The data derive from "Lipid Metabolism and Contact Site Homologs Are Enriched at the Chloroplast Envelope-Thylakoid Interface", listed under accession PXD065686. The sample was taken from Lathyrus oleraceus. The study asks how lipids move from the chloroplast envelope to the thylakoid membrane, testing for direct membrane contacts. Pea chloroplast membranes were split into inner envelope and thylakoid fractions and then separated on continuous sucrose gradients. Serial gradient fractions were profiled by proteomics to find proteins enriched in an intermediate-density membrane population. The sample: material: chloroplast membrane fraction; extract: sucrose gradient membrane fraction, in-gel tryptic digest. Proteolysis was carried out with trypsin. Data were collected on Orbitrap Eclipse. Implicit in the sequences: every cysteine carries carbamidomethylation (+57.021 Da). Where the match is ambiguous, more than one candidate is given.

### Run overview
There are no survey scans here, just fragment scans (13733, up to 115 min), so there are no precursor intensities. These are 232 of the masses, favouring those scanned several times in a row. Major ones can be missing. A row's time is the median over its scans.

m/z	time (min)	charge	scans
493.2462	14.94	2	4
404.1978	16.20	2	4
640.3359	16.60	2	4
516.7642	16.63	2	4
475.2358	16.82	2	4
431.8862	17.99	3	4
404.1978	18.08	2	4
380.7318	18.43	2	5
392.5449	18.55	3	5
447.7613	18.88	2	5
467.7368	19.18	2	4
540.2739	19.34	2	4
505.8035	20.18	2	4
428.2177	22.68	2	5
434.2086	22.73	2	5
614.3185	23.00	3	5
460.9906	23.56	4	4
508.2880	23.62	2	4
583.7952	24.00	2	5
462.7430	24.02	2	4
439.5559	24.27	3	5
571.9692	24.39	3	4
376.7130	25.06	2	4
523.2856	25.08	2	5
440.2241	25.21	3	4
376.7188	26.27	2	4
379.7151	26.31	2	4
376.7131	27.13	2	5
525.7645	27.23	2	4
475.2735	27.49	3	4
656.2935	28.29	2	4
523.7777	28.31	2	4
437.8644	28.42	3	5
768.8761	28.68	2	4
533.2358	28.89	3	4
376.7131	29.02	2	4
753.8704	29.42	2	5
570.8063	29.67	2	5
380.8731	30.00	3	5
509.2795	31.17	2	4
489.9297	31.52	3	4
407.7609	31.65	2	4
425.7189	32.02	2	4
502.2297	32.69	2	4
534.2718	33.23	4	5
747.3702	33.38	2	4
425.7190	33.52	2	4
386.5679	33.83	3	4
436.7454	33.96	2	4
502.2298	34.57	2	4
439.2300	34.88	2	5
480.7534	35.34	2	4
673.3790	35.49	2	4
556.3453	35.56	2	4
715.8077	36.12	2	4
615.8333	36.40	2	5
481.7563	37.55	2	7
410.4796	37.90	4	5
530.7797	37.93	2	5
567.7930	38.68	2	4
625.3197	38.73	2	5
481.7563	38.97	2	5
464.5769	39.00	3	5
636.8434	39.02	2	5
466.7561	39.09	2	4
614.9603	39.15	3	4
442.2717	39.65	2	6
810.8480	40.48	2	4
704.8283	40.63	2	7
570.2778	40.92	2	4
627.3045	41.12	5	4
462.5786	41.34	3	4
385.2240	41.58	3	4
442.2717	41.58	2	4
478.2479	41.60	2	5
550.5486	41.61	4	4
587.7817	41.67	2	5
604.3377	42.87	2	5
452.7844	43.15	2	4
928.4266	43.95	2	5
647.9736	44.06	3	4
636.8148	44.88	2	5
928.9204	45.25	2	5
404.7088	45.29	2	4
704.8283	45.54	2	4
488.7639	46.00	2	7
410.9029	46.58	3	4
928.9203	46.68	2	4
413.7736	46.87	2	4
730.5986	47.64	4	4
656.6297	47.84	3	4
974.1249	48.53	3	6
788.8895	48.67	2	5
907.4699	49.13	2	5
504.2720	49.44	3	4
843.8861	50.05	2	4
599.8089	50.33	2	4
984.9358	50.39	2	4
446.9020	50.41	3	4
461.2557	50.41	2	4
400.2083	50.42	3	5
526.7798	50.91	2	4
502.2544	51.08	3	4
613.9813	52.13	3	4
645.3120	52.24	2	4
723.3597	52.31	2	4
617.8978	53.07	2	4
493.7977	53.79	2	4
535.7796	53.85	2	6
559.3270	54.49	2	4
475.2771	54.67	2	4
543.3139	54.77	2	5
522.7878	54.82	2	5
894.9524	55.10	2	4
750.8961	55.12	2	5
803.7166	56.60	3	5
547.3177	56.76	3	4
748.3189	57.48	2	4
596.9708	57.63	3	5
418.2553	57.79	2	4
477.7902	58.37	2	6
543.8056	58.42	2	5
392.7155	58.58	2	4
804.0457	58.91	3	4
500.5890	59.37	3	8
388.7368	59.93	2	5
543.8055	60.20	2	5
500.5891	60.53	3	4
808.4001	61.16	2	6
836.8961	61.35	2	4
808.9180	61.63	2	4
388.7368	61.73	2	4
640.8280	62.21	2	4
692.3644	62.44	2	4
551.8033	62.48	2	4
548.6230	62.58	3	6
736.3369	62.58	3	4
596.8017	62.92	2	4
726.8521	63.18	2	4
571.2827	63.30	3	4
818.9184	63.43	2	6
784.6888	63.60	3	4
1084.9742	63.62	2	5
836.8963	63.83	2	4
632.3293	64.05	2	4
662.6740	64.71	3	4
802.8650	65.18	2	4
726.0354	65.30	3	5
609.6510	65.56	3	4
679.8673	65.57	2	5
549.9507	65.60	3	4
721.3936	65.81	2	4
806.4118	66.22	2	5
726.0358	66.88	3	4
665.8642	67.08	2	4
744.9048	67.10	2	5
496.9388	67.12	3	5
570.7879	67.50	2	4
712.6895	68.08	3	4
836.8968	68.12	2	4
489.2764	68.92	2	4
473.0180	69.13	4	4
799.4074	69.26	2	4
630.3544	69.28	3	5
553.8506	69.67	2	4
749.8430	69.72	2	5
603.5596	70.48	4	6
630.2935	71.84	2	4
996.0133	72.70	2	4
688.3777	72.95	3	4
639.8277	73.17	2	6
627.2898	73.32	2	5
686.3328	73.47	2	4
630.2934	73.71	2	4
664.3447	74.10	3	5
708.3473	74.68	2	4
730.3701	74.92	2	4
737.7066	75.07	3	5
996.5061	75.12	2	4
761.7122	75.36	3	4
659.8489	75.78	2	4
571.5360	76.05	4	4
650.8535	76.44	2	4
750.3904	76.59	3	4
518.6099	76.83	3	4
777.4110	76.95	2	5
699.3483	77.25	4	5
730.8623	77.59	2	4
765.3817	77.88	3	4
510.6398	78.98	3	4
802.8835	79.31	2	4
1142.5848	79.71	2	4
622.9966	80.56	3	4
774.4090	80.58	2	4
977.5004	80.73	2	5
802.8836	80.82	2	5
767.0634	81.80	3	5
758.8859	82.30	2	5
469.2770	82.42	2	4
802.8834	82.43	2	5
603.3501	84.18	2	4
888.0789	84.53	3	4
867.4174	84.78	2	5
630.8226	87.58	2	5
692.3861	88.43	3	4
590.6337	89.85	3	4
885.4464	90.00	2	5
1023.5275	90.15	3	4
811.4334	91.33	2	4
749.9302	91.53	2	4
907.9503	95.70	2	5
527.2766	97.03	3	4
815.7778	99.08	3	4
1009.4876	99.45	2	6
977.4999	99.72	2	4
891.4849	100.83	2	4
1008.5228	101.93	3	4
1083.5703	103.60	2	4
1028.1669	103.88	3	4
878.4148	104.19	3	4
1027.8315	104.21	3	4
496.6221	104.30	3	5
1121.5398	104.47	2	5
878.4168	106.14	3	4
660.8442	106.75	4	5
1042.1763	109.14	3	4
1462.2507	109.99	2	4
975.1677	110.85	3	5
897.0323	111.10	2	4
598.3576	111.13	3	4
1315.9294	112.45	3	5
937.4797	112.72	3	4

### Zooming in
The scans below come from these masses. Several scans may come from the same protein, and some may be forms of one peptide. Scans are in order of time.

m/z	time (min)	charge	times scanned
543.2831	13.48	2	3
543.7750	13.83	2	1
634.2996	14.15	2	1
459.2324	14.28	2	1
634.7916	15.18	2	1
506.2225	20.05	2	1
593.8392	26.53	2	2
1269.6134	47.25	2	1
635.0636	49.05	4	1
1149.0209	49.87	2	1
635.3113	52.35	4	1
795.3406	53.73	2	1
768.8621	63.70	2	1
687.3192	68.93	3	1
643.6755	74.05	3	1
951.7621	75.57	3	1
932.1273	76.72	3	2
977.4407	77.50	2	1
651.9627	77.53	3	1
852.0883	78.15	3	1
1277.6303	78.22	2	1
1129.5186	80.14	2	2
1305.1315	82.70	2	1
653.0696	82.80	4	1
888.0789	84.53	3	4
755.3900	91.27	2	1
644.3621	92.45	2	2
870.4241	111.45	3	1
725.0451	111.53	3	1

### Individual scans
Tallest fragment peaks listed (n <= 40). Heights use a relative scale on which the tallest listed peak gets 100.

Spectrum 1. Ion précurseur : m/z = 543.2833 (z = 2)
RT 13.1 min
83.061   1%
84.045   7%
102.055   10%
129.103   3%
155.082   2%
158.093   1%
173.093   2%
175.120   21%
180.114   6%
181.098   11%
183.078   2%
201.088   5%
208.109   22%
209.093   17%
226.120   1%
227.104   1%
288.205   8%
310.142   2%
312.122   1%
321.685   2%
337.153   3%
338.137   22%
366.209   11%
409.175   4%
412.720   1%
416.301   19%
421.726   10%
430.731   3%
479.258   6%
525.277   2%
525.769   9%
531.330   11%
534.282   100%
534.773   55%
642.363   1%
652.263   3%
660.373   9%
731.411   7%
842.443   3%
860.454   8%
Peak assignments: 175.120: y1, 288.205: y2, 416.301: y3, 531.330: y4, 660.373: y5, 731.411: y6, 366.209: y6^2, 860.454: y7, 430.731: y7^2, 479.258: y8^2, 226.120: b2, 158.093: y1-NH3, 642.363: y5-H2O, 321.685: y5-H2O^2, 842.443: y7-H2O, 421.726: y7-H2O^2, 208.109: b2-H2O, 209.093: b2-NH3, 337.153: b3-H2O, 338.137: b3-NH3, 409.175: b4-NH3, 652.263: b6-H2O, 534.282: prec-H2O^2, 534.773: prec-NH3^2, 173.093: internal-EA-CO, 183.078: internal-EA-H2O, 201.088: internal-EA, 227.104: internal-PE, 84.045: imm E-H2O, 102.055: imm E
Sequence: QPEAEDKIR (0.99)

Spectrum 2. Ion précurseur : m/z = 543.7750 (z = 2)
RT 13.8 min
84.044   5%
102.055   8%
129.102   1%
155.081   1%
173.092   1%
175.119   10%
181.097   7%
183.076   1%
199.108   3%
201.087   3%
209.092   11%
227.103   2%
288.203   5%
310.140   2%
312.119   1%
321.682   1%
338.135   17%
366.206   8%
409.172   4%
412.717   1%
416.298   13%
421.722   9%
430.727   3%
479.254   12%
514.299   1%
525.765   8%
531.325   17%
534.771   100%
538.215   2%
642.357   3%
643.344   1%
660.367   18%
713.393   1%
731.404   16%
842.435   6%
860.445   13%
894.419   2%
Against scan 1, this peptide measures about 0.98 Da heavier. Recurring here: that scan's y3, y4, y5, y6, y6^2, y7, y7^2 and y8^2. Moved by the same mass: scan 1's b2 to 227.103.
Peak assignments: 175.119: y1, 288.203: y2, 416.298: y3, 531.325: y4, 660.367: y5, 731.404: y6, 366.206: y6^2, 860.445: y7, 430.727: y7^2, 479.254: y8^2, 227.103: b2, 514.299: y4-NH3, 642.357: y5-H2O, 643.344: y5-NH3, 321.682: y5-H2O^2, 713.393: y6-H2O, 842.435: y7-H2O, 421.722: y7-H2O^2, 209.092: b2-H2O, 338.135: b3-H2O, 409.172: b4-H2O, 538.215: b5-H2O, 894.419: b8-H2O, 102.055: a1, 199.108: a2, 534.771: prec-H2O^2, 173.092: internal-EA-CO, 183.076: internal-EA-H2O, 201.087: internal-EA, 84.044: imm E-H2O
Sequence: Q(+0.98)PEAEDKIR (0.99)

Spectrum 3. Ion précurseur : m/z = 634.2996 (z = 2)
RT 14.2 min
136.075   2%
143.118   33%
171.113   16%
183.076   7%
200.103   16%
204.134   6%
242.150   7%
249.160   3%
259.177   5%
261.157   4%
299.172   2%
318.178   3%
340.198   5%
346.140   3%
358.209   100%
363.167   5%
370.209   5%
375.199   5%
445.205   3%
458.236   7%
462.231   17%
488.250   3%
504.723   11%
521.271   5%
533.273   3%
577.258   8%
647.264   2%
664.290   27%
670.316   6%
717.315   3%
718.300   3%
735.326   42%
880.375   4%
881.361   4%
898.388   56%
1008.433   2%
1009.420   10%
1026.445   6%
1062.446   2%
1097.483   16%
Peak assignments: 204.134: y2, 318.178: y3, 375.199: y4, 462.231: y5, 577.258: y6, 664.290: y7, 735.326: y8, 898.388: y9, 1026.445: y10, 1097.483: y11, 171.113: b2, 242.150: b3, 370.209: b4, 533.273: b5, 445.205: y5-NH3, 647.264: y7-NH3, 717.315: y8-H2O, 718.300: y8-NH3, 880.375: y9-H2O, 881.361: y9-NH3, 1008.433: y10-H2O, 1009.420: y10-NH3, 504.723: y10-H2O^2, 143.118: a2, 200.103: internal-AQ, 299.172: internal-VAQ, 363.167: internal-AQY, 136.075: imm Y
Sequence: AVAQYASDSGNGK (0.99)

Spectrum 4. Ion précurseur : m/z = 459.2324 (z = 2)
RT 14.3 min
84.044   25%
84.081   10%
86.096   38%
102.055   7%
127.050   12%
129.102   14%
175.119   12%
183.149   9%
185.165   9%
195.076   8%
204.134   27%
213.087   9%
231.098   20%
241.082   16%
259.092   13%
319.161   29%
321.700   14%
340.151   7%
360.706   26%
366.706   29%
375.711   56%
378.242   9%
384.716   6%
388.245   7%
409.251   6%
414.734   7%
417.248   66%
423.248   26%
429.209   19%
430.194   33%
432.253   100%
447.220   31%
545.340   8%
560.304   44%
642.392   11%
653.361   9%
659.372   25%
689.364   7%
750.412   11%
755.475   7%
Peak assignments: 204.134: y2, 319.161: y3, 447.220: y4, 560.304: y5, 659.372: y6, 259.092: b2, 129.102: y1-H2O, 429.209: y4-H2O, 430.194: y4-NH3, 241.082: b2-H2O, 340.151: b3-H2O, 102.055: a1, 231.098: a2, 84.044: imm E-H2O, 84.081: imm K-NH3, 86.096: imm L/I
Sequence: EEVIQDGK (0.99)

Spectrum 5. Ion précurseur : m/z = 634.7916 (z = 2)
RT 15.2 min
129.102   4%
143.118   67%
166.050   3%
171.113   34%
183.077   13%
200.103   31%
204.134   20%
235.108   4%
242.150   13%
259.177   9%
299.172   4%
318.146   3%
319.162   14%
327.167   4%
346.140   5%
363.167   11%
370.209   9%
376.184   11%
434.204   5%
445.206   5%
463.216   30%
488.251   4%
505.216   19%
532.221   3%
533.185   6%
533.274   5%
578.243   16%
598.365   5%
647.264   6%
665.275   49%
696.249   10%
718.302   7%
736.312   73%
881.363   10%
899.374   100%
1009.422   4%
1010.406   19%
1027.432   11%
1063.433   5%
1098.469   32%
Relative to scan 3, the neutral mass is about 0.98 Da heavier. The peaks in common include that scan's b2, b3, b4, b5 and y2. Moved by the same mass: scan 3's y3 to 319.162, y4 to 376.184, y5 to 463.216, y6 to 578.243, y7 to 665.275.
Peak assignments: 204.134: y2, 319.162: y3, 376.184: y4, 463.216: y5, 578.243: y6, 665.275: y7, 736.312: y8, 899.374: y9, 1027.432: y10, 1098.469: y11, 171.113: b2, 242.150: b3, 370.209: b4, 533.274: b5, 129.102: y1-H2O, 445.206: y5-H2O, 647.264: y7-H2O, 718.302: y8-H2O, 881.363: y9-H2O, 1009.422: y10-H2O, 1010.406: y10-NH3, 505.216: y10-H2O^2, 143.118: a2, 200.103: internal-AQ, 235.108: internal-YA, 299.172: internal-VAQ, 363.167: internal-AQY, 434.204: internal-AQYA
Sequence: AVAQYASDSGN(+0.98)GK (0.99)

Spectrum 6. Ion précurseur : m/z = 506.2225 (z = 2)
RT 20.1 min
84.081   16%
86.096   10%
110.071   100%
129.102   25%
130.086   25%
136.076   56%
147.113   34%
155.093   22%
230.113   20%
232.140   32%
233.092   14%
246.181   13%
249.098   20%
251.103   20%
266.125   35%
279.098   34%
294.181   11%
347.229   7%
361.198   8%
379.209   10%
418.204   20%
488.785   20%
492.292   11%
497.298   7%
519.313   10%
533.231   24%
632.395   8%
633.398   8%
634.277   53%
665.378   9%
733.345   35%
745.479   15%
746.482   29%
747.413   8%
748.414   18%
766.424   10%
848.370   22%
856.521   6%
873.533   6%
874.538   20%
Peak assignments: 232.140: y2, 418.204: y4, 533.231: y5, 634.277: y6, 733.345: y7, 848.370: y8, 279.098: b2, 251.103: a2, 136.076: imm Y
Sequence: YDVTDADGR (0.99)
Likely co-fragmented peptide: HQLITATVK (2+, m/z 505.80): 147.113: y1, 246.181: y2, 266.125: b2, 347.229: y3, 379.209: b3, 492.292: b4, 519.313: y5, 632.395: y6, 745.479: y7, 873.533: y8

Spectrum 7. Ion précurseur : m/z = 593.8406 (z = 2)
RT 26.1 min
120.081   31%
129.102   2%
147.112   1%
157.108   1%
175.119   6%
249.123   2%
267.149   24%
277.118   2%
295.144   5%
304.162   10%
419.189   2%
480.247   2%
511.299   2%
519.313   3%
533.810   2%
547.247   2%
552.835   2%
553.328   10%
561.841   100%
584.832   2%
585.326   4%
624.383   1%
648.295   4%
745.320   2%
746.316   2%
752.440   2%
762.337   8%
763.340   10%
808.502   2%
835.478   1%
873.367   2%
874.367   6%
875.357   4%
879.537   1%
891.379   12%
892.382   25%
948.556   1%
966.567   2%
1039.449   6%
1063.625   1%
Peak assignments: 175.119: y1, 511.299: b5, 624.383: b6, 752.440: b7, 157.108: y1-H2O, 808.502: y7-CH4SO, 879.537: y8-CH4SO, 966.567: y9-CH4SO, 835.478: b8-CH4SO, 561.841: prec-CH4SO^2, 584.832: prec-H2O^2, 585.326: prec-NH3^2
Sequence: RSAPVLQM(+15.99)IR (0.90)
Likely co-fragmented peptide: FFENTQDER (2+, m/z 593.26): 295.144: b2, 304.162: y2, 419.189: y3, 547.247: y4, 648.295: y5, 762.337: y6, 891.379: y7

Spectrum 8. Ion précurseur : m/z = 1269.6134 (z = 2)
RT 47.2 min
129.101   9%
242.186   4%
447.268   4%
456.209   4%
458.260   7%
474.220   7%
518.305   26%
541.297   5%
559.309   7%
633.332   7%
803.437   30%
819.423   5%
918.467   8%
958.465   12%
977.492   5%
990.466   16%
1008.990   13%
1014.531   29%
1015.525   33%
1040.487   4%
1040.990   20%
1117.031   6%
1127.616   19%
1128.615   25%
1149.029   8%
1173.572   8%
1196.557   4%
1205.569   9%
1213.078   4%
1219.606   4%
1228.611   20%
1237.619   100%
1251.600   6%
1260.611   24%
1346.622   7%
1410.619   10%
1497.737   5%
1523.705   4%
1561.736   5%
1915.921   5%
Peak assignments: 447.268: y4, 518.305: y5, 633.332: y6, 803.437: y8, 918.467: y9, 1015.525: y10, 1128.615: y11, 1561.736: y16, 990.466: y20^2, 1040.990: y21^2, 1149.029: y23^2, 1213.078: y24^2, 242.186: b2, 458.260: b4, 559.309: b5, 819.423: b7, 977.492: b9, 1410.619: b14, 1523.705: b15, 1196.557: b24^2, 129.101: y1-H2O, 1497.737: y16-CH4SO, 1915.921: y20-CH4SO, 958.465: y20-CH4SO^2, 1008.990: y21-CH4SO^2, 541.297: b5-H2O, 1346.622: b14-CH4SO, 1237.619: prec-CH4SO^2, 1260.611: prec-H2O^2
Sequence: IKTDTPYGTGGGM(+15.99)DLPN(+0.98)GLDASGRK (0.99)

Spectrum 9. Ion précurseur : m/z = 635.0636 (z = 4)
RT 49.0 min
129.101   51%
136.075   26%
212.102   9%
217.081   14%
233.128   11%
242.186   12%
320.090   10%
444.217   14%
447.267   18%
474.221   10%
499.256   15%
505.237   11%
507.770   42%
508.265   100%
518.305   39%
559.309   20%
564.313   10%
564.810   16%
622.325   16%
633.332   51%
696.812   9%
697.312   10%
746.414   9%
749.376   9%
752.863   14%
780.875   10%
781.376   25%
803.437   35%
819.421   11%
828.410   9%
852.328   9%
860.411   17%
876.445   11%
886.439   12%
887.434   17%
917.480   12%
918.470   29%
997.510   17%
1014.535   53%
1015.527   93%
Against scan 8, the neutral mass is about 0.99 Da lighter. Shared peaks include scan 8's b2, b5, b7, y4, y5, y6 and y8. Moved by the same mass: that scan's y9 to 917.480, y10 to 1014.535.
Peak assignments: 447.267: y4, 518.305: y5, 633.332: y6, 746.414: y7, 803.437: y8, 917.480: y9, 1014.535: y10, 507.770: y10^2, 564.313: y11^2, 780.875: y16^2, 242.186: b2, 559.309: b5, 819.421: b7, 876.445: b8, 129.101: y1-H2O, 997.510: y10-NH3, 499.256: y10-NH3^2, 696.812: b14-H2O^2, 212.102: internal-PN, 217.081: internal-TD, 320.090: internal-GM(+15.99)D, 136.075: imm Y, 697.312: b14-H2O^2+i
Sequence: IKTDTPYGTGGGM(+15.99)DLPNGLDASGRK (0.99)

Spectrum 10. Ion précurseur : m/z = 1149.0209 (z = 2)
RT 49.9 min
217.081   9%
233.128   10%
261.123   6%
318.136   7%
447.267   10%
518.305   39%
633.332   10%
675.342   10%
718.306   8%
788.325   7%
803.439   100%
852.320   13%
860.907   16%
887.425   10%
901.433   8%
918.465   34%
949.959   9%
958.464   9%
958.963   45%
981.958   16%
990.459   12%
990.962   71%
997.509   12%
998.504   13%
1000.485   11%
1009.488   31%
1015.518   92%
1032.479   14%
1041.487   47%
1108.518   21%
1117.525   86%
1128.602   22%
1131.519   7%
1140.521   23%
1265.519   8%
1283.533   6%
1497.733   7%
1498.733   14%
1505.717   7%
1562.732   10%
Compared with scan 8, the neutral mass is about 241.18 Da lighter. The peaks in common include that scan's y4, y5, y6, y8, y9, y10, y11 and y20^2. Moved by the same mass: that scan's b4 to 217.081 (b2 here).
Peak assignments: 447.267: y4, 518.305: y5, 633.332: y6, 803.439: y8, 918.465: y9, 1015.518: y10, 1128.602: y11, 990.459: y20^2, 217.081: b2, 901.433: y9-NH3, 997.509: y10-H2O, 1497.733: y16-CH4SO, 958.464: y20-CH4SO^2, 1032.479: y21-NH3^2, 718.306: b7-H2O, 233.128: internal-PY-CO, 261.123: internal-PY, 998.504: y10-H2O+i
Sequence: TDTPYGTGGGM(+15.99)DLPN(+0.98)GLDASGRK (0.90)

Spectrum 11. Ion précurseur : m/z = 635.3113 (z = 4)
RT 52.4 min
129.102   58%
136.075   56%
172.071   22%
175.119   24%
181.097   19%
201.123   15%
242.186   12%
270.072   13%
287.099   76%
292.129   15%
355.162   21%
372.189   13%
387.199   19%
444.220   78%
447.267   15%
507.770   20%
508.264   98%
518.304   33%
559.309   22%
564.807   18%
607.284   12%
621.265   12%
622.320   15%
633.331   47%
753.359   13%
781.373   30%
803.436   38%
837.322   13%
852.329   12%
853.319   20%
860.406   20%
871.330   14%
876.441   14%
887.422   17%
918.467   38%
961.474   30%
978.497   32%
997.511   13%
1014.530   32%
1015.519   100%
Same neutral mass as scan 8, at another charge, but 5 min later. The peaks in common include scan 8's b2, b5, y4, y5, y6, y8, y9 and y10.
Peak assignments: 447.267: y4, 518.304: y5, 633.331: y6, 803.436: y8, 918.467: y9, 1015.519: y10, 508.264: y10^2, 564.807: y11^2, 622.320: y12^2, 781.373: y16^2, 860.406: y18^2, 242.186: b2, 559.309: b5, 876.441: b8, 129.102: y1-H2O, 997.511: y10-H2O, 753.359: b15-H2O^2, 172.071: internal-GGG, 136.075: imm Y
Sequence: IKTDTPYGTGGGM(+15.99)DLPN(+0.98)GLDASGRK (0.99)

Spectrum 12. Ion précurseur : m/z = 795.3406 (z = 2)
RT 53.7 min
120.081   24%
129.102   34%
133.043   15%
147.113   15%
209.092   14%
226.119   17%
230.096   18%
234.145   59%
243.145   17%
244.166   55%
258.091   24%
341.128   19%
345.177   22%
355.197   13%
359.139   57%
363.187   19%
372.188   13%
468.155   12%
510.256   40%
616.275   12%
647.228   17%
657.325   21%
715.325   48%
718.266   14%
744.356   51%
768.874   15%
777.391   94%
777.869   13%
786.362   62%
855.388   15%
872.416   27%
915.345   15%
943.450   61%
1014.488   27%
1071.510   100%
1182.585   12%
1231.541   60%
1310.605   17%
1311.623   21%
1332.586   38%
Peak assignments: 147.113: y1, 234.145: y2, 363.187: y3, 510.256: y4, 657.325: y5, 744.356: y6, 872.416: y7, 943.450: y8, 1014.488: y9, 1071.510: y10, 1231.541: y11, 616.275: y11^2, 1332.586: y12, 715.325: y13^2, 258.091: b2, 359.139: b3, 647.228: b6, 718.266: b7, 129.102: y1-H2O, 345.177: y3-H2O, 855.388: y7-NH3, 341.128: b3-H2O, 915.345: b9-H2O, 133.043: a1, 230.096: a2, 120.081: imm F
Sequence: CPTCGAAQSFFESK (0.99)

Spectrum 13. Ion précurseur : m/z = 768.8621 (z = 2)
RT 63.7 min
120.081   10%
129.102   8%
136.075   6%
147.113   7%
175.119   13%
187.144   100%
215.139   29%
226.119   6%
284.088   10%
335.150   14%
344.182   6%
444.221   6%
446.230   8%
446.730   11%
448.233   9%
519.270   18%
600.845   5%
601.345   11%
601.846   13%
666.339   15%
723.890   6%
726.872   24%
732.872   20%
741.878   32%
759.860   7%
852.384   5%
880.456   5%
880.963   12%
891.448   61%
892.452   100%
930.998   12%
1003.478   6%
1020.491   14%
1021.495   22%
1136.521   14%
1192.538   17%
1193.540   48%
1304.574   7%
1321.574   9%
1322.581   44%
Peak assignments: 175.119: y1, 335.150: y2, 448.233: y3, 519.270: y4, 666.339: y5, 891.448: y7, 446.230: y7^2, 1020.491: y8, 1192.538: y10, 1321.574: y11, 215.139: b2, 344.182: b3, 1003.478: y8-NH3, 187.144: a2, 226.119: internal-PQ, 444.221: internal-PQFA, 120.081: imm F, 446.730: y7^2+i, 892.452: y7+i, 1021.495: y8+i, 1193.540: y10+i, 1322.581: y11+i
Sequence: TLEGDEPQFALCR with an M+1 precursor (0.99)

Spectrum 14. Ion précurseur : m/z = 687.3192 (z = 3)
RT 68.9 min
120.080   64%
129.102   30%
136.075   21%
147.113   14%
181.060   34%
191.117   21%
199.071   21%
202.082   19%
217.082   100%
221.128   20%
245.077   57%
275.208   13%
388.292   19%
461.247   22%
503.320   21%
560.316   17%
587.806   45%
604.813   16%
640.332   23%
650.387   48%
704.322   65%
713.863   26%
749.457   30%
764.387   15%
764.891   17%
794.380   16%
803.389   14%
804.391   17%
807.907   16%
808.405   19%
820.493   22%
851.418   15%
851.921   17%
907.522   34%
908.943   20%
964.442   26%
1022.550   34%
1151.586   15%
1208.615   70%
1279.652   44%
Peak assignments: 147.113: y1, 275.208: y2, 388.292: y3, 503.320: y4, 650.387: y5, 749.457: y6, 820.493: y7, 907.522: y8, 1022.550: y9, 1151.586: y10, 1208.615: y11, 604.813: y11^2, 1279.652: y12, 640.332: y12^2, 713.863: y13^2, 764.387: y14^2, 807.907: y15^2, 851.418: y16^2, 245.077: b2, 129.102: y1-H2O, 964.442: y18-NH3^2, 217.082: a2, 202.082: internal-NS, 120.080: imm F, 764.891: y14^2+i, 808.405: y15^2+i, 851.921: y16^2+i
Sequence: DENSSTFAGEDSAVFDLKK (0.99)

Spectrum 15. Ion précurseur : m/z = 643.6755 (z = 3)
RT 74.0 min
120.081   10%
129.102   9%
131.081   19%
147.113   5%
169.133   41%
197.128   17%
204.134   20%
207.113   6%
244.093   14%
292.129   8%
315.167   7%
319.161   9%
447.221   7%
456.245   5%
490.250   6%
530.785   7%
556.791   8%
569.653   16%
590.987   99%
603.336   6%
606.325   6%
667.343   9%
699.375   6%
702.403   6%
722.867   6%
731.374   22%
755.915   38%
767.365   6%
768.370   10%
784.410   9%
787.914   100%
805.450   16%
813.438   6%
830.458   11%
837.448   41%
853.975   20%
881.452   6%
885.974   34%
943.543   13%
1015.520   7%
Compared with scan 4, the neutral mass is about 1011.55 Da heavier. Recurring here: scan 4's y2, y3 and y4.
Peak assignments: 147.113: y1, 204.134: y2, 319.161: y3, 447.221: y4, 667.343: y11^2, 731.374: y12^2, 787.914: y13^2, 837.448: y14^2, 885.974: y15^2, 590.987: y15^3, 129.102: y1-H2O, 699.375: y12-CH4SO^2, 755.915: y13-CH4SO^2, 805.450: y14-CH4SO^2, 853.975: y15-CH4SO^2, 131.081: a2
Sequence: SAPVLQM(+15.99)IREEVIQDGK (0.99)
Likely co-fragmented peptide: AGDVLQVIDVEK (2+, m/z 643.35): 244.093: b3, 456.245: b5, 490.250: y4, 603.336: y5, 702.403: y6, 830.458: y7, 943.543: y8

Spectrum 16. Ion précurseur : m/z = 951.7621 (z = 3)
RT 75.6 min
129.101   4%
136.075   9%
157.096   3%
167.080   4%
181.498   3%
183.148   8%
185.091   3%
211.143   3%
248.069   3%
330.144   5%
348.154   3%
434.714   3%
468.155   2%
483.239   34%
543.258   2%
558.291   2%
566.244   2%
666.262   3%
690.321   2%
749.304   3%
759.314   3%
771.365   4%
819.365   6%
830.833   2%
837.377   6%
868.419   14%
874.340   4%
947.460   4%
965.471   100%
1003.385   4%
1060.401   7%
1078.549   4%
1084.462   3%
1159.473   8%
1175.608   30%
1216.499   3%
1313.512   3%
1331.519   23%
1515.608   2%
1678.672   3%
Peak assignments: 771.365: y6, 868.419: y7, 434.714: y7^2, 965.471: y8, 483.239: y8^2, 1078.549: y9, 1175.608: y10, 248.069: b2, 468.155: b4, 759.314: b6, 874.340: b7, 1003.385: b8, 1060.401: b9, 1159.473: b10, 1216.499: b11, 1331.519: b12, 666.262: b12^2, 1515.608: b14, 1678.672: b15, 129.101: y1-H2O, 947.460: y8-H2O, 1313.512: b12-H2O, 749.304: b14-H2O^2, 830.833: b15-H2O^2, 157.096: internal-GV, 167.080: internal-PS-H2O, 183.148: internal-PI-CO, 185.091: internal-PS, 211.143: internal-PI, 330.144: internal-PSY-H2O, 348.154: internal-PSY, 543.258: internal-PPGYQ, 558.291: internal-PSYPI, 690.321: internal-PPGYQF, 136.075: imm Y
Sequence: SCGYKYDEGVGDPSYPIPPGYQFEK (0.99)

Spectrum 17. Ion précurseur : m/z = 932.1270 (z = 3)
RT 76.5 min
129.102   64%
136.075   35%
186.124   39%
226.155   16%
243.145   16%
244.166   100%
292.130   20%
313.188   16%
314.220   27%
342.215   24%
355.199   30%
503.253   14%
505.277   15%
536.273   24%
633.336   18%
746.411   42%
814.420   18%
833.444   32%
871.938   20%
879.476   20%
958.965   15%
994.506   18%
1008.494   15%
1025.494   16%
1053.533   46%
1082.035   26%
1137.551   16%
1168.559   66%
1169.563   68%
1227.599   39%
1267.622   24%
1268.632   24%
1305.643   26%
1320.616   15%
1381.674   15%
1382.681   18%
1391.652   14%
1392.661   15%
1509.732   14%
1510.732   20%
Peak assignments: 244.166: y2, 536.273: y4, 746.411: y6, 833.444: y7, 1053.533: y9, 1168.559: y10, 1267.622: y11, 1381.674: y12, 1509.732: y14, 186.124: b2, 243.145: b3, 342.215: b4, 505.277: b5, 633.336: b6, 879.476: b8, 994.506: b9, 129.102: y1-H2O, 226.155: y2-H2O, 355.199: y3-H2O, 1268.632: b11-NH3, 1510.732: b14-NH3, 314.220: a4, 292.130: internal-YQ, 503.253: internal-PIYE, 136.075: imm Y, 1169.563: y10+i, 1382.681: y12+i
Sequence: GKGVYQFVDKYGANVDGYSPIYEPK (0.99)

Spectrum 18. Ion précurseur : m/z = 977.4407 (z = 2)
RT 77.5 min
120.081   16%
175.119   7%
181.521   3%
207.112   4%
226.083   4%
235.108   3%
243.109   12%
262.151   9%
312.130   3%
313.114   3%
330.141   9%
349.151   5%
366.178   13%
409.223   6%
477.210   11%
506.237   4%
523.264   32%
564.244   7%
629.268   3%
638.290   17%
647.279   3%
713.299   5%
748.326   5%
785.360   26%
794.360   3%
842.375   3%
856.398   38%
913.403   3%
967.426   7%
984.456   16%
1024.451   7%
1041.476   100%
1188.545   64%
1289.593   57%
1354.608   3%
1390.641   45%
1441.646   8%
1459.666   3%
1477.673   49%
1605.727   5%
Peak assignments: 175.119: y1, 262.151: y2, 409.223: y3, 523.264: y4, 638.290: y5, 785.360: y6, 856.398: y7, 984.456: y8, 1041.476: y9, 1188.545: y10, 1289.593: y11, 1390.641: y12, 1477.673: y13, 1605.727: y14, 235.108: b2, 349.151: b3, 477.210: b4, 564.244: b5, 913.403: b8, 506.237: y4-NH3, 967.426: y8-NH3, 1024.451: y9-NH3, 1459.666: y13-H2O, 794.360: y14-H2O^2, 647.279: b6-H2O, 748.326: b7-H2O, 207.112: a2, 243.109: internal-NQ, 312.130: internal-SNQ-H2O, 330.141: internal-SNQ, 120.081: imm F
Sequence: FSNQSTTFGQAFDNFSR (0.99)

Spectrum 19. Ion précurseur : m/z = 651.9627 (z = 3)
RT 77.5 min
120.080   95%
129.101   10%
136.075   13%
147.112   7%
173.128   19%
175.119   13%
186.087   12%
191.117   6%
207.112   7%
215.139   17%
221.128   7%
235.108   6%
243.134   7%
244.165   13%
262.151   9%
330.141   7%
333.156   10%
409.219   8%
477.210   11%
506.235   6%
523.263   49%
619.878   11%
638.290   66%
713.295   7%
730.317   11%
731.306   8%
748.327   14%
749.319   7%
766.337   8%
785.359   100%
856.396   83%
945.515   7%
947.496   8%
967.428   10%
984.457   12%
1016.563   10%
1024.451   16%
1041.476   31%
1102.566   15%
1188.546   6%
Same neutral mass as scan 18, at another charge and at about the same time. Recurring here: scan 18's y3, y4, y5, y6, y7, y8, y9 and y10.
Peak assignments: 175.119: y1, 262.151: y2, 409.219: y3, 523.263: y4, 638.290: y5, 785.359: y6, 856.396: y7, 984.457: y8, 1041.476: y9, 1188.546: y10, 235.108: b2, 477.210: b4, 766.337: b7, 506.235: y4-NH3, 967.428: y8-NH3, 1024.451: y9-NH3, 748.327: b7-H2O, 207.112: a2, 186.087: internal-GQ, 330.141: internal-SNQ, 333.156: internal-FGQ, 120.080: imm F
Sequence: FSNQSTTFGQAFDNFSR (0.99)

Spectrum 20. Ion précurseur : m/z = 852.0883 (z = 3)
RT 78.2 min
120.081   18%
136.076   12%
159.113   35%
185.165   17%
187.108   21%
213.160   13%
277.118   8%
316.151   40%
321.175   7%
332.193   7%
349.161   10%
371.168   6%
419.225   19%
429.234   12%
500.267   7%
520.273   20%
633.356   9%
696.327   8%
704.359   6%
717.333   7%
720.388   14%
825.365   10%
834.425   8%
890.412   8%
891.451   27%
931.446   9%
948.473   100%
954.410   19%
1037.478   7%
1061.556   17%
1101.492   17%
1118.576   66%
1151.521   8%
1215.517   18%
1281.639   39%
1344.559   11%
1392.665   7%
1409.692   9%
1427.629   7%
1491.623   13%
Peak assignments: 332.193: y3, 419.225: y4, 520.273: y5, 633.356: y6, 720.388: y7, 834.425: y8, 891.451: y9, 948.473: y10, 1061.556: y11, 1118.576: y12, 1281.639: y13, 1409.692: y14, 187.108: b2, 316.151: b3, 429.234: b4, 500.267: b5, 704.359: b7, 931.446: y10-NH3, 1392.665: y14-NH3, 159.113: a2, 371.168: internal-QNQ, 120.081: imm F, 136.076: imm Y
Sequence: SVEIAGFAQNQQYGLGGNSLTSGQK (0.99)
Likely co-fragmented peptide: VLFENFEEDM(+15.99)LSSK (2+, m/z 852.40): 213.160: b2, 321.175: y3, 696.327: y6, 825.365: y7, 954.410: y8, 1215.517: y10, 1344.559: y11, 1491.623: y12

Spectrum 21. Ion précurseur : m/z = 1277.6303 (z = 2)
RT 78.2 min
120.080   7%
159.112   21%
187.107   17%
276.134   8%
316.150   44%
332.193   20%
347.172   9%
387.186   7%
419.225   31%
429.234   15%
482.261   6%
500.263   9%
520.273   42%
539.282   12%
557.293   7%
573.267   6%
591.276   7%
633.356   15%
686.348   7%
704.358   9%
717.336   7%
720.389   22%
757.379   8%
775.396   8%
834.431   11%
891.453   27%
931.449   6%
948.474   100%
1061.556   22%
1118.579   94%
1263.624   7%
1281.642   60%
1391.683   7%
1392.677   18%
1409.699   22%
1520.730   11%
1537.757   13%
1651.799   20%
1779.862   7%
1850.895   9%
Same neutral mass as scan 20, at another charge and at about the same time. Recurring here: scan 20's y7, y8, y9, y10, y11, y12, y13 and y14.
Peak assignments: 332.193: y3, 419.225: y4, 520.273: y5, 633.356: y6, 720.389: y7, 834.431: y8, 891.453: y9, 948.474: y10, 1061.556: y11, 1118.579: y12, 1281.642: y13, 1409.699: y14, 1537.757: y15, 1651.799: y16, 1779.862: y17, 1850.895: y18, 187.107: b2, 316.150: b3, 429.234: b4, 557.293: b6, 704.358: b7, 775.396: b8, 931.449: y10-NH3, 1263.624: y13-H2O, 1391.683: y14-H2O, 1392.677: y14-NH3, 1520.730: y15-NH3, 482.261: b5-H2O, 539.282: b6-H2O, 686.348: b7-H2O, 159.112: a2, 276.134: internal-AGF, 347.172: internal-FAQ, 120.080: imm F
Sequence: SVEIAGFAQNQQYGLGGNSLTSGQK (0.99)

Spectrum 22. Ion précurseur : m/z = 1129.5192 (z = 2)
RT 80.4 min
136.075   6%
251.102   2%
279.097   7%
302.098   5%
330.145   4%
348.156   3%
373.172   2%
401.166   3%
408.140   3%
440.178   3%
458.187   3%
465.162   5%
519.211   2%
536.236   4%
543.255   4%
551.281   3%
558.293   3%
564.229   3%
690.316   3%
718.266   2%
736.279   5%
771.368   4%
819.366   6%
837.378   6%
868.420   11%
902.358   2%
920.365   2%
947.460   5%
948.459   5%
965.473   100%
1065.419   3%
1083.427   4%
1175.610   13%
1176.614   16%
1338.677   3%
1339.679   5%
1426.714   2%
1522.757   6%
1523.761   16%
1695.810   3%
Relative to scan 16, this peptide measures about 595.24 Da lighter. Recurring here: scan 16's y6, y7, y8 and y10. Shifted by that mass: scan 16's b7 to 279.097 (b2 here), b8 to 408.140 (b3 here), b9 to 465.162 (b4 here), b10 to 564.229 (b5 here), b12 to 736.279 (b7 here).
Peak assignments: 551.281: y4, 771.368: y6, 868.420: y7, 965.473: y8, 1175.610: y10, 1338.677: y11, 1522.757: y13, 279.097: b2, 408.140: b3, 465.162: b4, 564.229: b5, 736.279: b7, 920.365: b9, 1083.427: b10, 947.460: y8-H2O, 718.266: b7-H2O, 902.358: b9-H2O, 1065.419: b10-H2O, 251.102: a2, 536.236: a5, 302.098: internal-DEG, 330.145: internal-PSY-H2O, 348.156: internal-PSY, 401.166: internal-DEGV, 543.255: internal-PPGYQ, 558.293: internal-PSYPI, 136.075: imm Y, 948.459: y8-H2O+i, 1176.614: y10+i
Sequence: YDEGVGDPSYPIPPGYQFEK (0.99)

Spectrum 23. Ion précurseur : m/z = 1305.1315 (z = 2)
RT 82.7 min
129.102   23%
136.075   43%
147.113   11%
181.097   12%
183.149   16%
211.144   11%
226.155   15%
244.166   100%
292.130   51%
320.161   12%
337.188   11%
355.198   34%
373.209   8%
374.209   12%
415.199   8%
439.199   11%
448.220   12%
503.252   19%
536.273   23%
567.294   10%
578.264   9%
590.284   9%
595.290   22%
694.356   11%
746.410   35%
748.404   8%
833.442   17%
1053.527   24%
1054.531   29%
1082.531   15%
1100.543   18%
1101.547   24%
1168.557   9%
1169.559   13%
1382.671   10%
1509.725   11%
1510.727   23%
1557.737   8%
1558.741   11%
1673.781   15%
Against scan 17, the neutral mass is about 185.11 Da lighter. The peaks in common include that scan's y2, y4, y6, y7, y9, y10 and y14. Moved by the same mass: that scan's b5 to 320.161 (b3 here), b6 to 448.220 (b4 here), b8 to 694.356 (b6 here).
Peak assignments: 147.113: y1, 244.166: y2, 373.209: y3, 536.273: y4, 746.410: y6, 833.442: y7, 1053.527: y9, 1168.557: y10, 1509.725: y14, 320.161: b3, 448.220: b4, 595.290: b5, 694.356: b6, 1100.543: b9, 226.155: y2-H2O, 355.198: y3-H2O, 578.264: b5-NH3, 1082.531: b9-H2O, 129.102: a2, 567.294: a5, 183.149: internal-PI-CO, 211.144: internal-PI, 292.130: internal-YQ, 374.209: internal-PIY, 439.199: internal-YQF, 503.252: internal-PIYE, 136.075: imm Y, 1054.531: y9+i, 1101.547: b9+i
Sequence: GVYQFVDKYGANVDGYSPIYEPK (0.99)

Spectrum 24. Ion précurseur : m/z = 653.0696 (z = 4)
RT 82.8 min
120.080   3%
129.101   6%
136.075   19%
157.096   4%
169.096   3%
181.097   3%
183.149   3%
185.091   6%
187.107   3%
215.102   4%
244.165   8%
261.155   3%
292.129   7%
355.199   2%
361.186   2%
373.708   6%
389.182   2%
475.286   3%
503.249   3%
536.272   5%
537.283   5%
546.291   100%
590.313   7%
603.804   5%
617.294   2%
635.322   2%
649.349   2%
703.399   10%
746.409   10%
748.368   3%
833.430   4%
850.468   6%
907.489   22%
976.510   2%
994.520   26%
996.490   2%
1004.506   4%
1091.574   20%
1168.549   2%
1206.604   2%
The same neutral mass as scan 23, at another charge and at about the same time. The peaks in common include that scan's y2, y4, y6, y7 and y10.
Peak assignments: 244.165: y2, 187.107: y3^2, 536.272: y4, 649.349: y5, 746.409: y6, 373.708: y6^2, 833.430: y7, 996.490: y8, 1168.549: y10, 157.096: b2, 355.199: y3-H2O, 129.101: a2, 292.129: internal-YGA, 503.249: internal-PIYE, 120.080: imm F, 136.075: imm Y
Sequence: GVYQFVDKYGANVDGYSPIYEPK (0.90)
Likely co-fragmented peptide: VDPSGFLDTLGGK (2+, m/z 653.34): 215.102: b2, 261.155: y3, 475.286: y5, 590.313: y6, 703.399: y7, 850.468: y8, 907.489: y9, 994.520: y10, 1091.574: y11, 1206.604: y12

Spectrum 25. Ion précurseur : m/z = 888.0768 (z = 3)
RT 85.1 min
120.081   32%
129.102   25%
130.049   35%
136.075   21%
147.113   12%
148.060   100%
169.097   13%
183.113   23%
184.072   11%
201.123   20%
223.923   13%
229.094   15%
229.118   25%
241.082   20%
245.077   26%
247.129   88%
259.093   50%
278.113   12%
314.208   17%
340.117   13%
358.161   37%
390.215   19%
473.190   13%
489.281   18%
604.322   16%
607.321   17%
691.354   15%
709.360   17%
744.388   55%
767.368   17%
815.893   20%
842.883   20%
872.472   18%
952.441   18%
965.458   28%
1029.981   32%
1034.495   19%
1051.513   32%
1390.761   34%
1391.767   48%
Peak assignments: none
Sequence: unassigned

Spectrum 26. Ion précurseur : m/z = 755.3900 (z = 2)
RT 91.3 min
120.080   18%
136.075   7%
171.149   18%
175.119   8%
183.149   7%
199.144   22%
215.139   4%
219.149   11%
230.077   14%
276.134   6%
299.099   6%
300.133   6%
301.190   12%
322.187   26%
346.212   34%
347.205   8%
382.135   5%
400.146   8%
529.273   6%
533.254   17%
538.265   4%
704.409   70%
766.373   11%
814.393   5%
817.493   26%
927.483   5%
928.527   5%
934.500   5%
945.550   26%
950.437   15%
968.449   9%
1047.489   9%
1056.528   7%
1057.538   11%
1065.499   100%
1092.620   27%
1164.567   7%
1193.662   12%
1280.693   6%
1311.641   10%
Peak assignments: 175.119: y1, 347.205: y3, 704.409: y6, 817.493: y7, 945.550: y8, 1092.620: y9, 1193.662: y10, 1280.693: y11, 230.077: b2, 928.527: y8-NH3, 299.099: b3-H2O, 400.146: b4-H2O, 120.080: imm F
Sequence: NDSTFQLPFIATR (0.99)

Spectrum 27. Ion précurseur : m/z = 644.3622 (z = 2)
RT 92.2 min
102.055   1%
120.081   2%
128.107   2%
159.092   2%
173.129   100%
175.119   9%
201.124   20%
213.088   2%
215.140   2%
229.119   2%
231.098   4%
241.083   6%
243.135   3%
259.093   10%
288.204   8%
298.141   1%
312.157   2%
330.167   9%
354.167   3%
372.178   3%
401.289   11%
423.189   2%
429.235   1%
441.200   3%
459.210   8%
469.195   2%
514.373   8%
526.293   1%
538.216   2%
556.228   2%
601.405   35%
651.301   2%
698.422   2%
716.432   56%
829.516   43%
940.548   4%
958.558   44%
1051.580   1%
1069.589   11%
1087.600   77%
Peak assignments: 175.119: y1, 288.204: y2, 401.289: y3, 514.373: y4, 601.405: y5, 716.432: y6, 829.516: y7, 958.558: y8, 1087.600: y9, 201.124: b2, 330.167: b3, 459.210: b4, 698.422: y6-H2O, 940.548: y8-H2O, 1069.589: y9-H2O, 312.157: b3-H2O, 441.200: b4-H2O, 173.129: a2, 215.140: internal-IE-CO, 229.119: internal-LD, 231.098: internal-EE-CO, 241.083: internal-EE-H2O, 243.135: internal-IE, 259.093: internal-EE, 354.167: internal-IEE-H2O, 372.178: internal-IEE, 429.235: internal-LDSL, 102.055: imm E
Sequence: SIEELDSLLLR (0.99)

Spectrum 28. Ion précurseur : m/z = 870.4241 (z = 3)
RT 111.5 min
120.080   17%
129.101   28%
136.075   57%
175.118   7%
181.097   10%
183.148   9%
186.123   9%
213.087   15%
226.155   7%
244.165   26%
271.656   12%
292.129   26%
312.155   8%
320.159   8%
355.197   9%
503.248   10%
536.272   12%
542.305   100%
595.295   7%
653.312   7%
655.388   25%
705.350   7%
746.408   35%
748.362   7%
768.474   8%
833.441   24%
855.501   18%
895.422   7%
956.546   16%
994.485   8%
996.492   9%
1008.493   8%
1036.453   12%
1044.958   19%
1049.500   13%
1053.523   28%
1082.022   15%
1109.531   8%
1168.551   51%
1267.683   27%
The same neutral mass as scan 24, at another charge, but 29 min later. Shared peaks include scan 24's y2, y4, y6, y7 and y10.
Peak assignments: 244.165: y2, 536.272: y4, 746.408: y6, 833.441: y7, 1053.523: y9, 1168.551: y10, 320.159: b3, 226.155: y2-H2O, 355.197: y3-H2O, 129.101: a2, 292.129: internal-YQ, 503.248: internal-PIYE, 120.080: imm F, 136.075: imm Y
Sequence: GVYQFVDKYGANVDGYSPIYEPK (0.90)

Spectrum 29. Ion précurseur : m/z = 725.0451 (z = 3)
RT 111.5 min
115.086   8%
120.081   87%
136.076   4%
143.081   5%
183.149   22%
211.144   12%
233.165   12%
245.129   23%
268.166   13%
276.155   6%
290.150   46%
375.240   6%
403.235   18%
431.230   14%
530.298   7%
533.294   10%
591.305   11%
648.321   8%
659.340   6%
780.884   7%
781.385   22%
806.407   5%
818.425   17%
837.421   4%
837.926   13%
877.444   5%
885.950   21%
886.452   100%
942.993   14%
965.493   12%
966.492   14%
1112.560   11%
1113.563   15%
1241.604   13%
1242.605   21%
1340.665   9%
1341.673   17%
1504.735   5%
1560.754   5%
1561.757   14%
Peak assignments: 276.155: y2, 533.294: y4, 648.321: y5, 818.425: y7, 965.493: y8, 1112.560: y9, 1241.604: y10, 1340.665: y11, 1560.754: y13, 780.884: y13^2, 837.421: y14^2, 885.950: y15^2, 143.081: b2, 290.150: b3, 403.235: b4, 877.444: y15-NH3^2, 115.086: a2, 375.240: a4, 183.149: internal-LP-CO, 211.144: internal-LP, 268.166: internal-PLG, 431.230: internal-PLGY, 530.298: internal-PLGYV, 659.340: internal-PLGYVE, 120.081: imm F, 136.076: imm Y, 966.492: y8+i, 1113.563: y9+i
Sequence: AAFLPLGYVEFFGIDKEEK (0.99)

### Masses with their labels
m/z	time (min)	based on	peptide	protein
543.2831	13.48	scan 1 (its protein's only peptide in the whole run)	QPEAEDKIR	ATP synthase subunit alpha (A0A9D5A1N3) (rests on one peptide)
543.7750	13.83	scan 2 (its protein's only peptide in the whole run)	Q(+0.98)PEAEDKIR	ATP synthase subunit alpha (A0A9D5A1N3) (rests on one peptide)
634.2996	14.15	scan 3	AVAQYASDSGNGK	DUF7880 domain-containing protein (A0A9D4WKL1)
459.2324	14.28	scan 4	EEVIQDGK	Thylakoid membrane protein slr0575 (A0A9D5BFD0)
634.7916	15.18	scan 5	AVAQYASDSGN(+0.98)GK	DUF7880 domain-containing protein (A0A9D4WKL1)
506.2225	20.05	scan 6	YDVTDADGR	Protein LHCP TRANSLOCATION DEFECT (A0A9D4WX57)
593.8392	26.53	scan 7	RSAPVLQM(+15.99)IR	Thylakoid membrane protein slr0575 (A0A9D5BFD0)
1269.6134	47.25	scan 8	IKTDTPYGTGGGM(+15.99)DLPN(+0.98)GLDASGRK	Photosystem II 10 kDa polypeptide, chloroplastic (A0A9D5BDU1)
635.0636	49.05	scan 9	IKTDTPYGTGGGM(+15.99)DLPNGLDASGRK	Photosystem II 10 kDa polypeptide, chloroplastic (A0A9D5BDU1)
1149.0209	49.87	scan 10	TDTPYGTGGGM(+15.99)DLPN(+0.98)GLDASGRK	Photosystem II 10 kDa polypeptide, chloroplastic (A0A9D5BDU1)
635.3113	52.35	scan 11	IKTDTPYGTGGGM(+15.99)DLPN(+0.98)GLDASGRK	Photosystem II 10 kDa polypeptide, chloroplastic (A0A9D5BDU1)
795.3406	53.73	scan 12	CPTCGAAQSFFESK	Rubredoxin-like domain-containing protein (A0A9D5ADT6)
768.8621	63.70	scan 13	TLEGDEPQFALCR with an M+1 precursor	DUF7880 domain-containing protein (A0A9D4WKL1)
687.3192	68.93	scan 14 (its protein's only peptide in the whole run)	DENSSTFAGEDSAVFDLKK	NnrU domain-containing protein (A0A9D4WRC2) (rests on one peptide)
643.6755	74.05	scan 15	SAPVLQM(+15.99)IREEVIQDGK	Thylakoid membrane protein slr0575 (A0A9D5BFD0)
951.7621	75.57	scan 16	SCGYKYDEGVGDPSYPIPPGYQFEK	Rubredoxin-like domain-containing protein (A0A9D5ADT6)
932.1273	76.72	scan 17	GKGVYQFVDKYGANVDGYSPIYEPK	Photosystem II 10 kDa polypeptide, chloroplastic (A0A9D5BDU1)
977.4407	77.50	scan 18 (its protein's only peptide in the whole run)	FSNQSTTFGQAFDNFSR	Uncharacterized protein (A0A9D4WZK9) (rests on one peptide)
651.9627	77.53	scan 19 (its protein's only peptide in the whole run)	FSNQSTTFGQAFDNFSR	Uncharacterized protein (A0A9D4WZK9) (rests on one peptide)
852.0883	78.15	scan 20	SVEIAGFAQNQQYGLGGNSLTSGQK	Rubredoxin-like domain-containing protein (A0A9D5ADT6)
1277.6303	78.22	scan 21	SVEIAGFAQNQQYGLGGNSLTSGQK	Rubredoxin-like domain-containing protein (A0A9D5ADT6)
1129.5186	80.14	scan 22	YDEGVGDPSYPIPPGYQFEK	Rubredoxin-like domain-containing protein (A0A9D5ADT6)
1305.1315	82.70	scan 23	GVYQFVDKYGANVDGYSPIYEPK	Photosystem II 10 kDa polypeptide, chloroplastic (A0A9D5BDU1)
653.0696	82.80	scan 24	GVYQFVDKYGANVDGYSPIYEPK	Photosystem II 10 kDa polypeptide, chloroplastic (A0A9D5BDU1)
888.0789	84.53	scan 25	unknown	-
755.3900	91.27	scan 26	NDSTFQLPFIATR	Glycosylated integral ER membrane protein (A0A9D5B5S7)
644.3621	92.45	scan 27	SIEELDSLLLR	DUF7880 domain-containing protein (A0A9D4WKL1)
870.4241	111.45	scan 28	GVYQFVDKYGANVDGYSPIYEPK	Photosystem II 10 kDa polypeptide, chloroplastic (A0A9D5BDU1)
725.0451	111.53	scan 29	AAFLPLGYVEFFGIDKEEK	Protein TIC 100 (A0A9D4X3G5)

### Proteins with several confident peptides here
- Scans 3, 5, 13 and 27: 3 peptides of DUF7880 domain-containing protein (KIW84_051205, A0A9D4WKL1). These scans cover residues 97-109, 126-138 and 150-160 of its 228 residues.
- Scans 4, 7 and 15: 3 peptides of Thylakoid membrane protein slr0575 (KIW84_011567, A0A9D5BFD0). These scans cover residues 246-263 of its 322 residues.
- Scans 8, 9, 10, 11, 17, 23, 24 and 28: 4 peptides of Photosystem II 10 kDa polypeptide, chloroplastic (KIW84_010153, A0A9D5BDU1). These scans cover residues 43-67 and 70-94 of its 210 residues.
- Scans 12, 16, 20, 21 and 22: 4 peptides of Rubredoxin-like domain-containing protein (KIW84_051357, A0A9D5ADT6). These scans cover residues 88-112 and 119-157 of its 179 residues.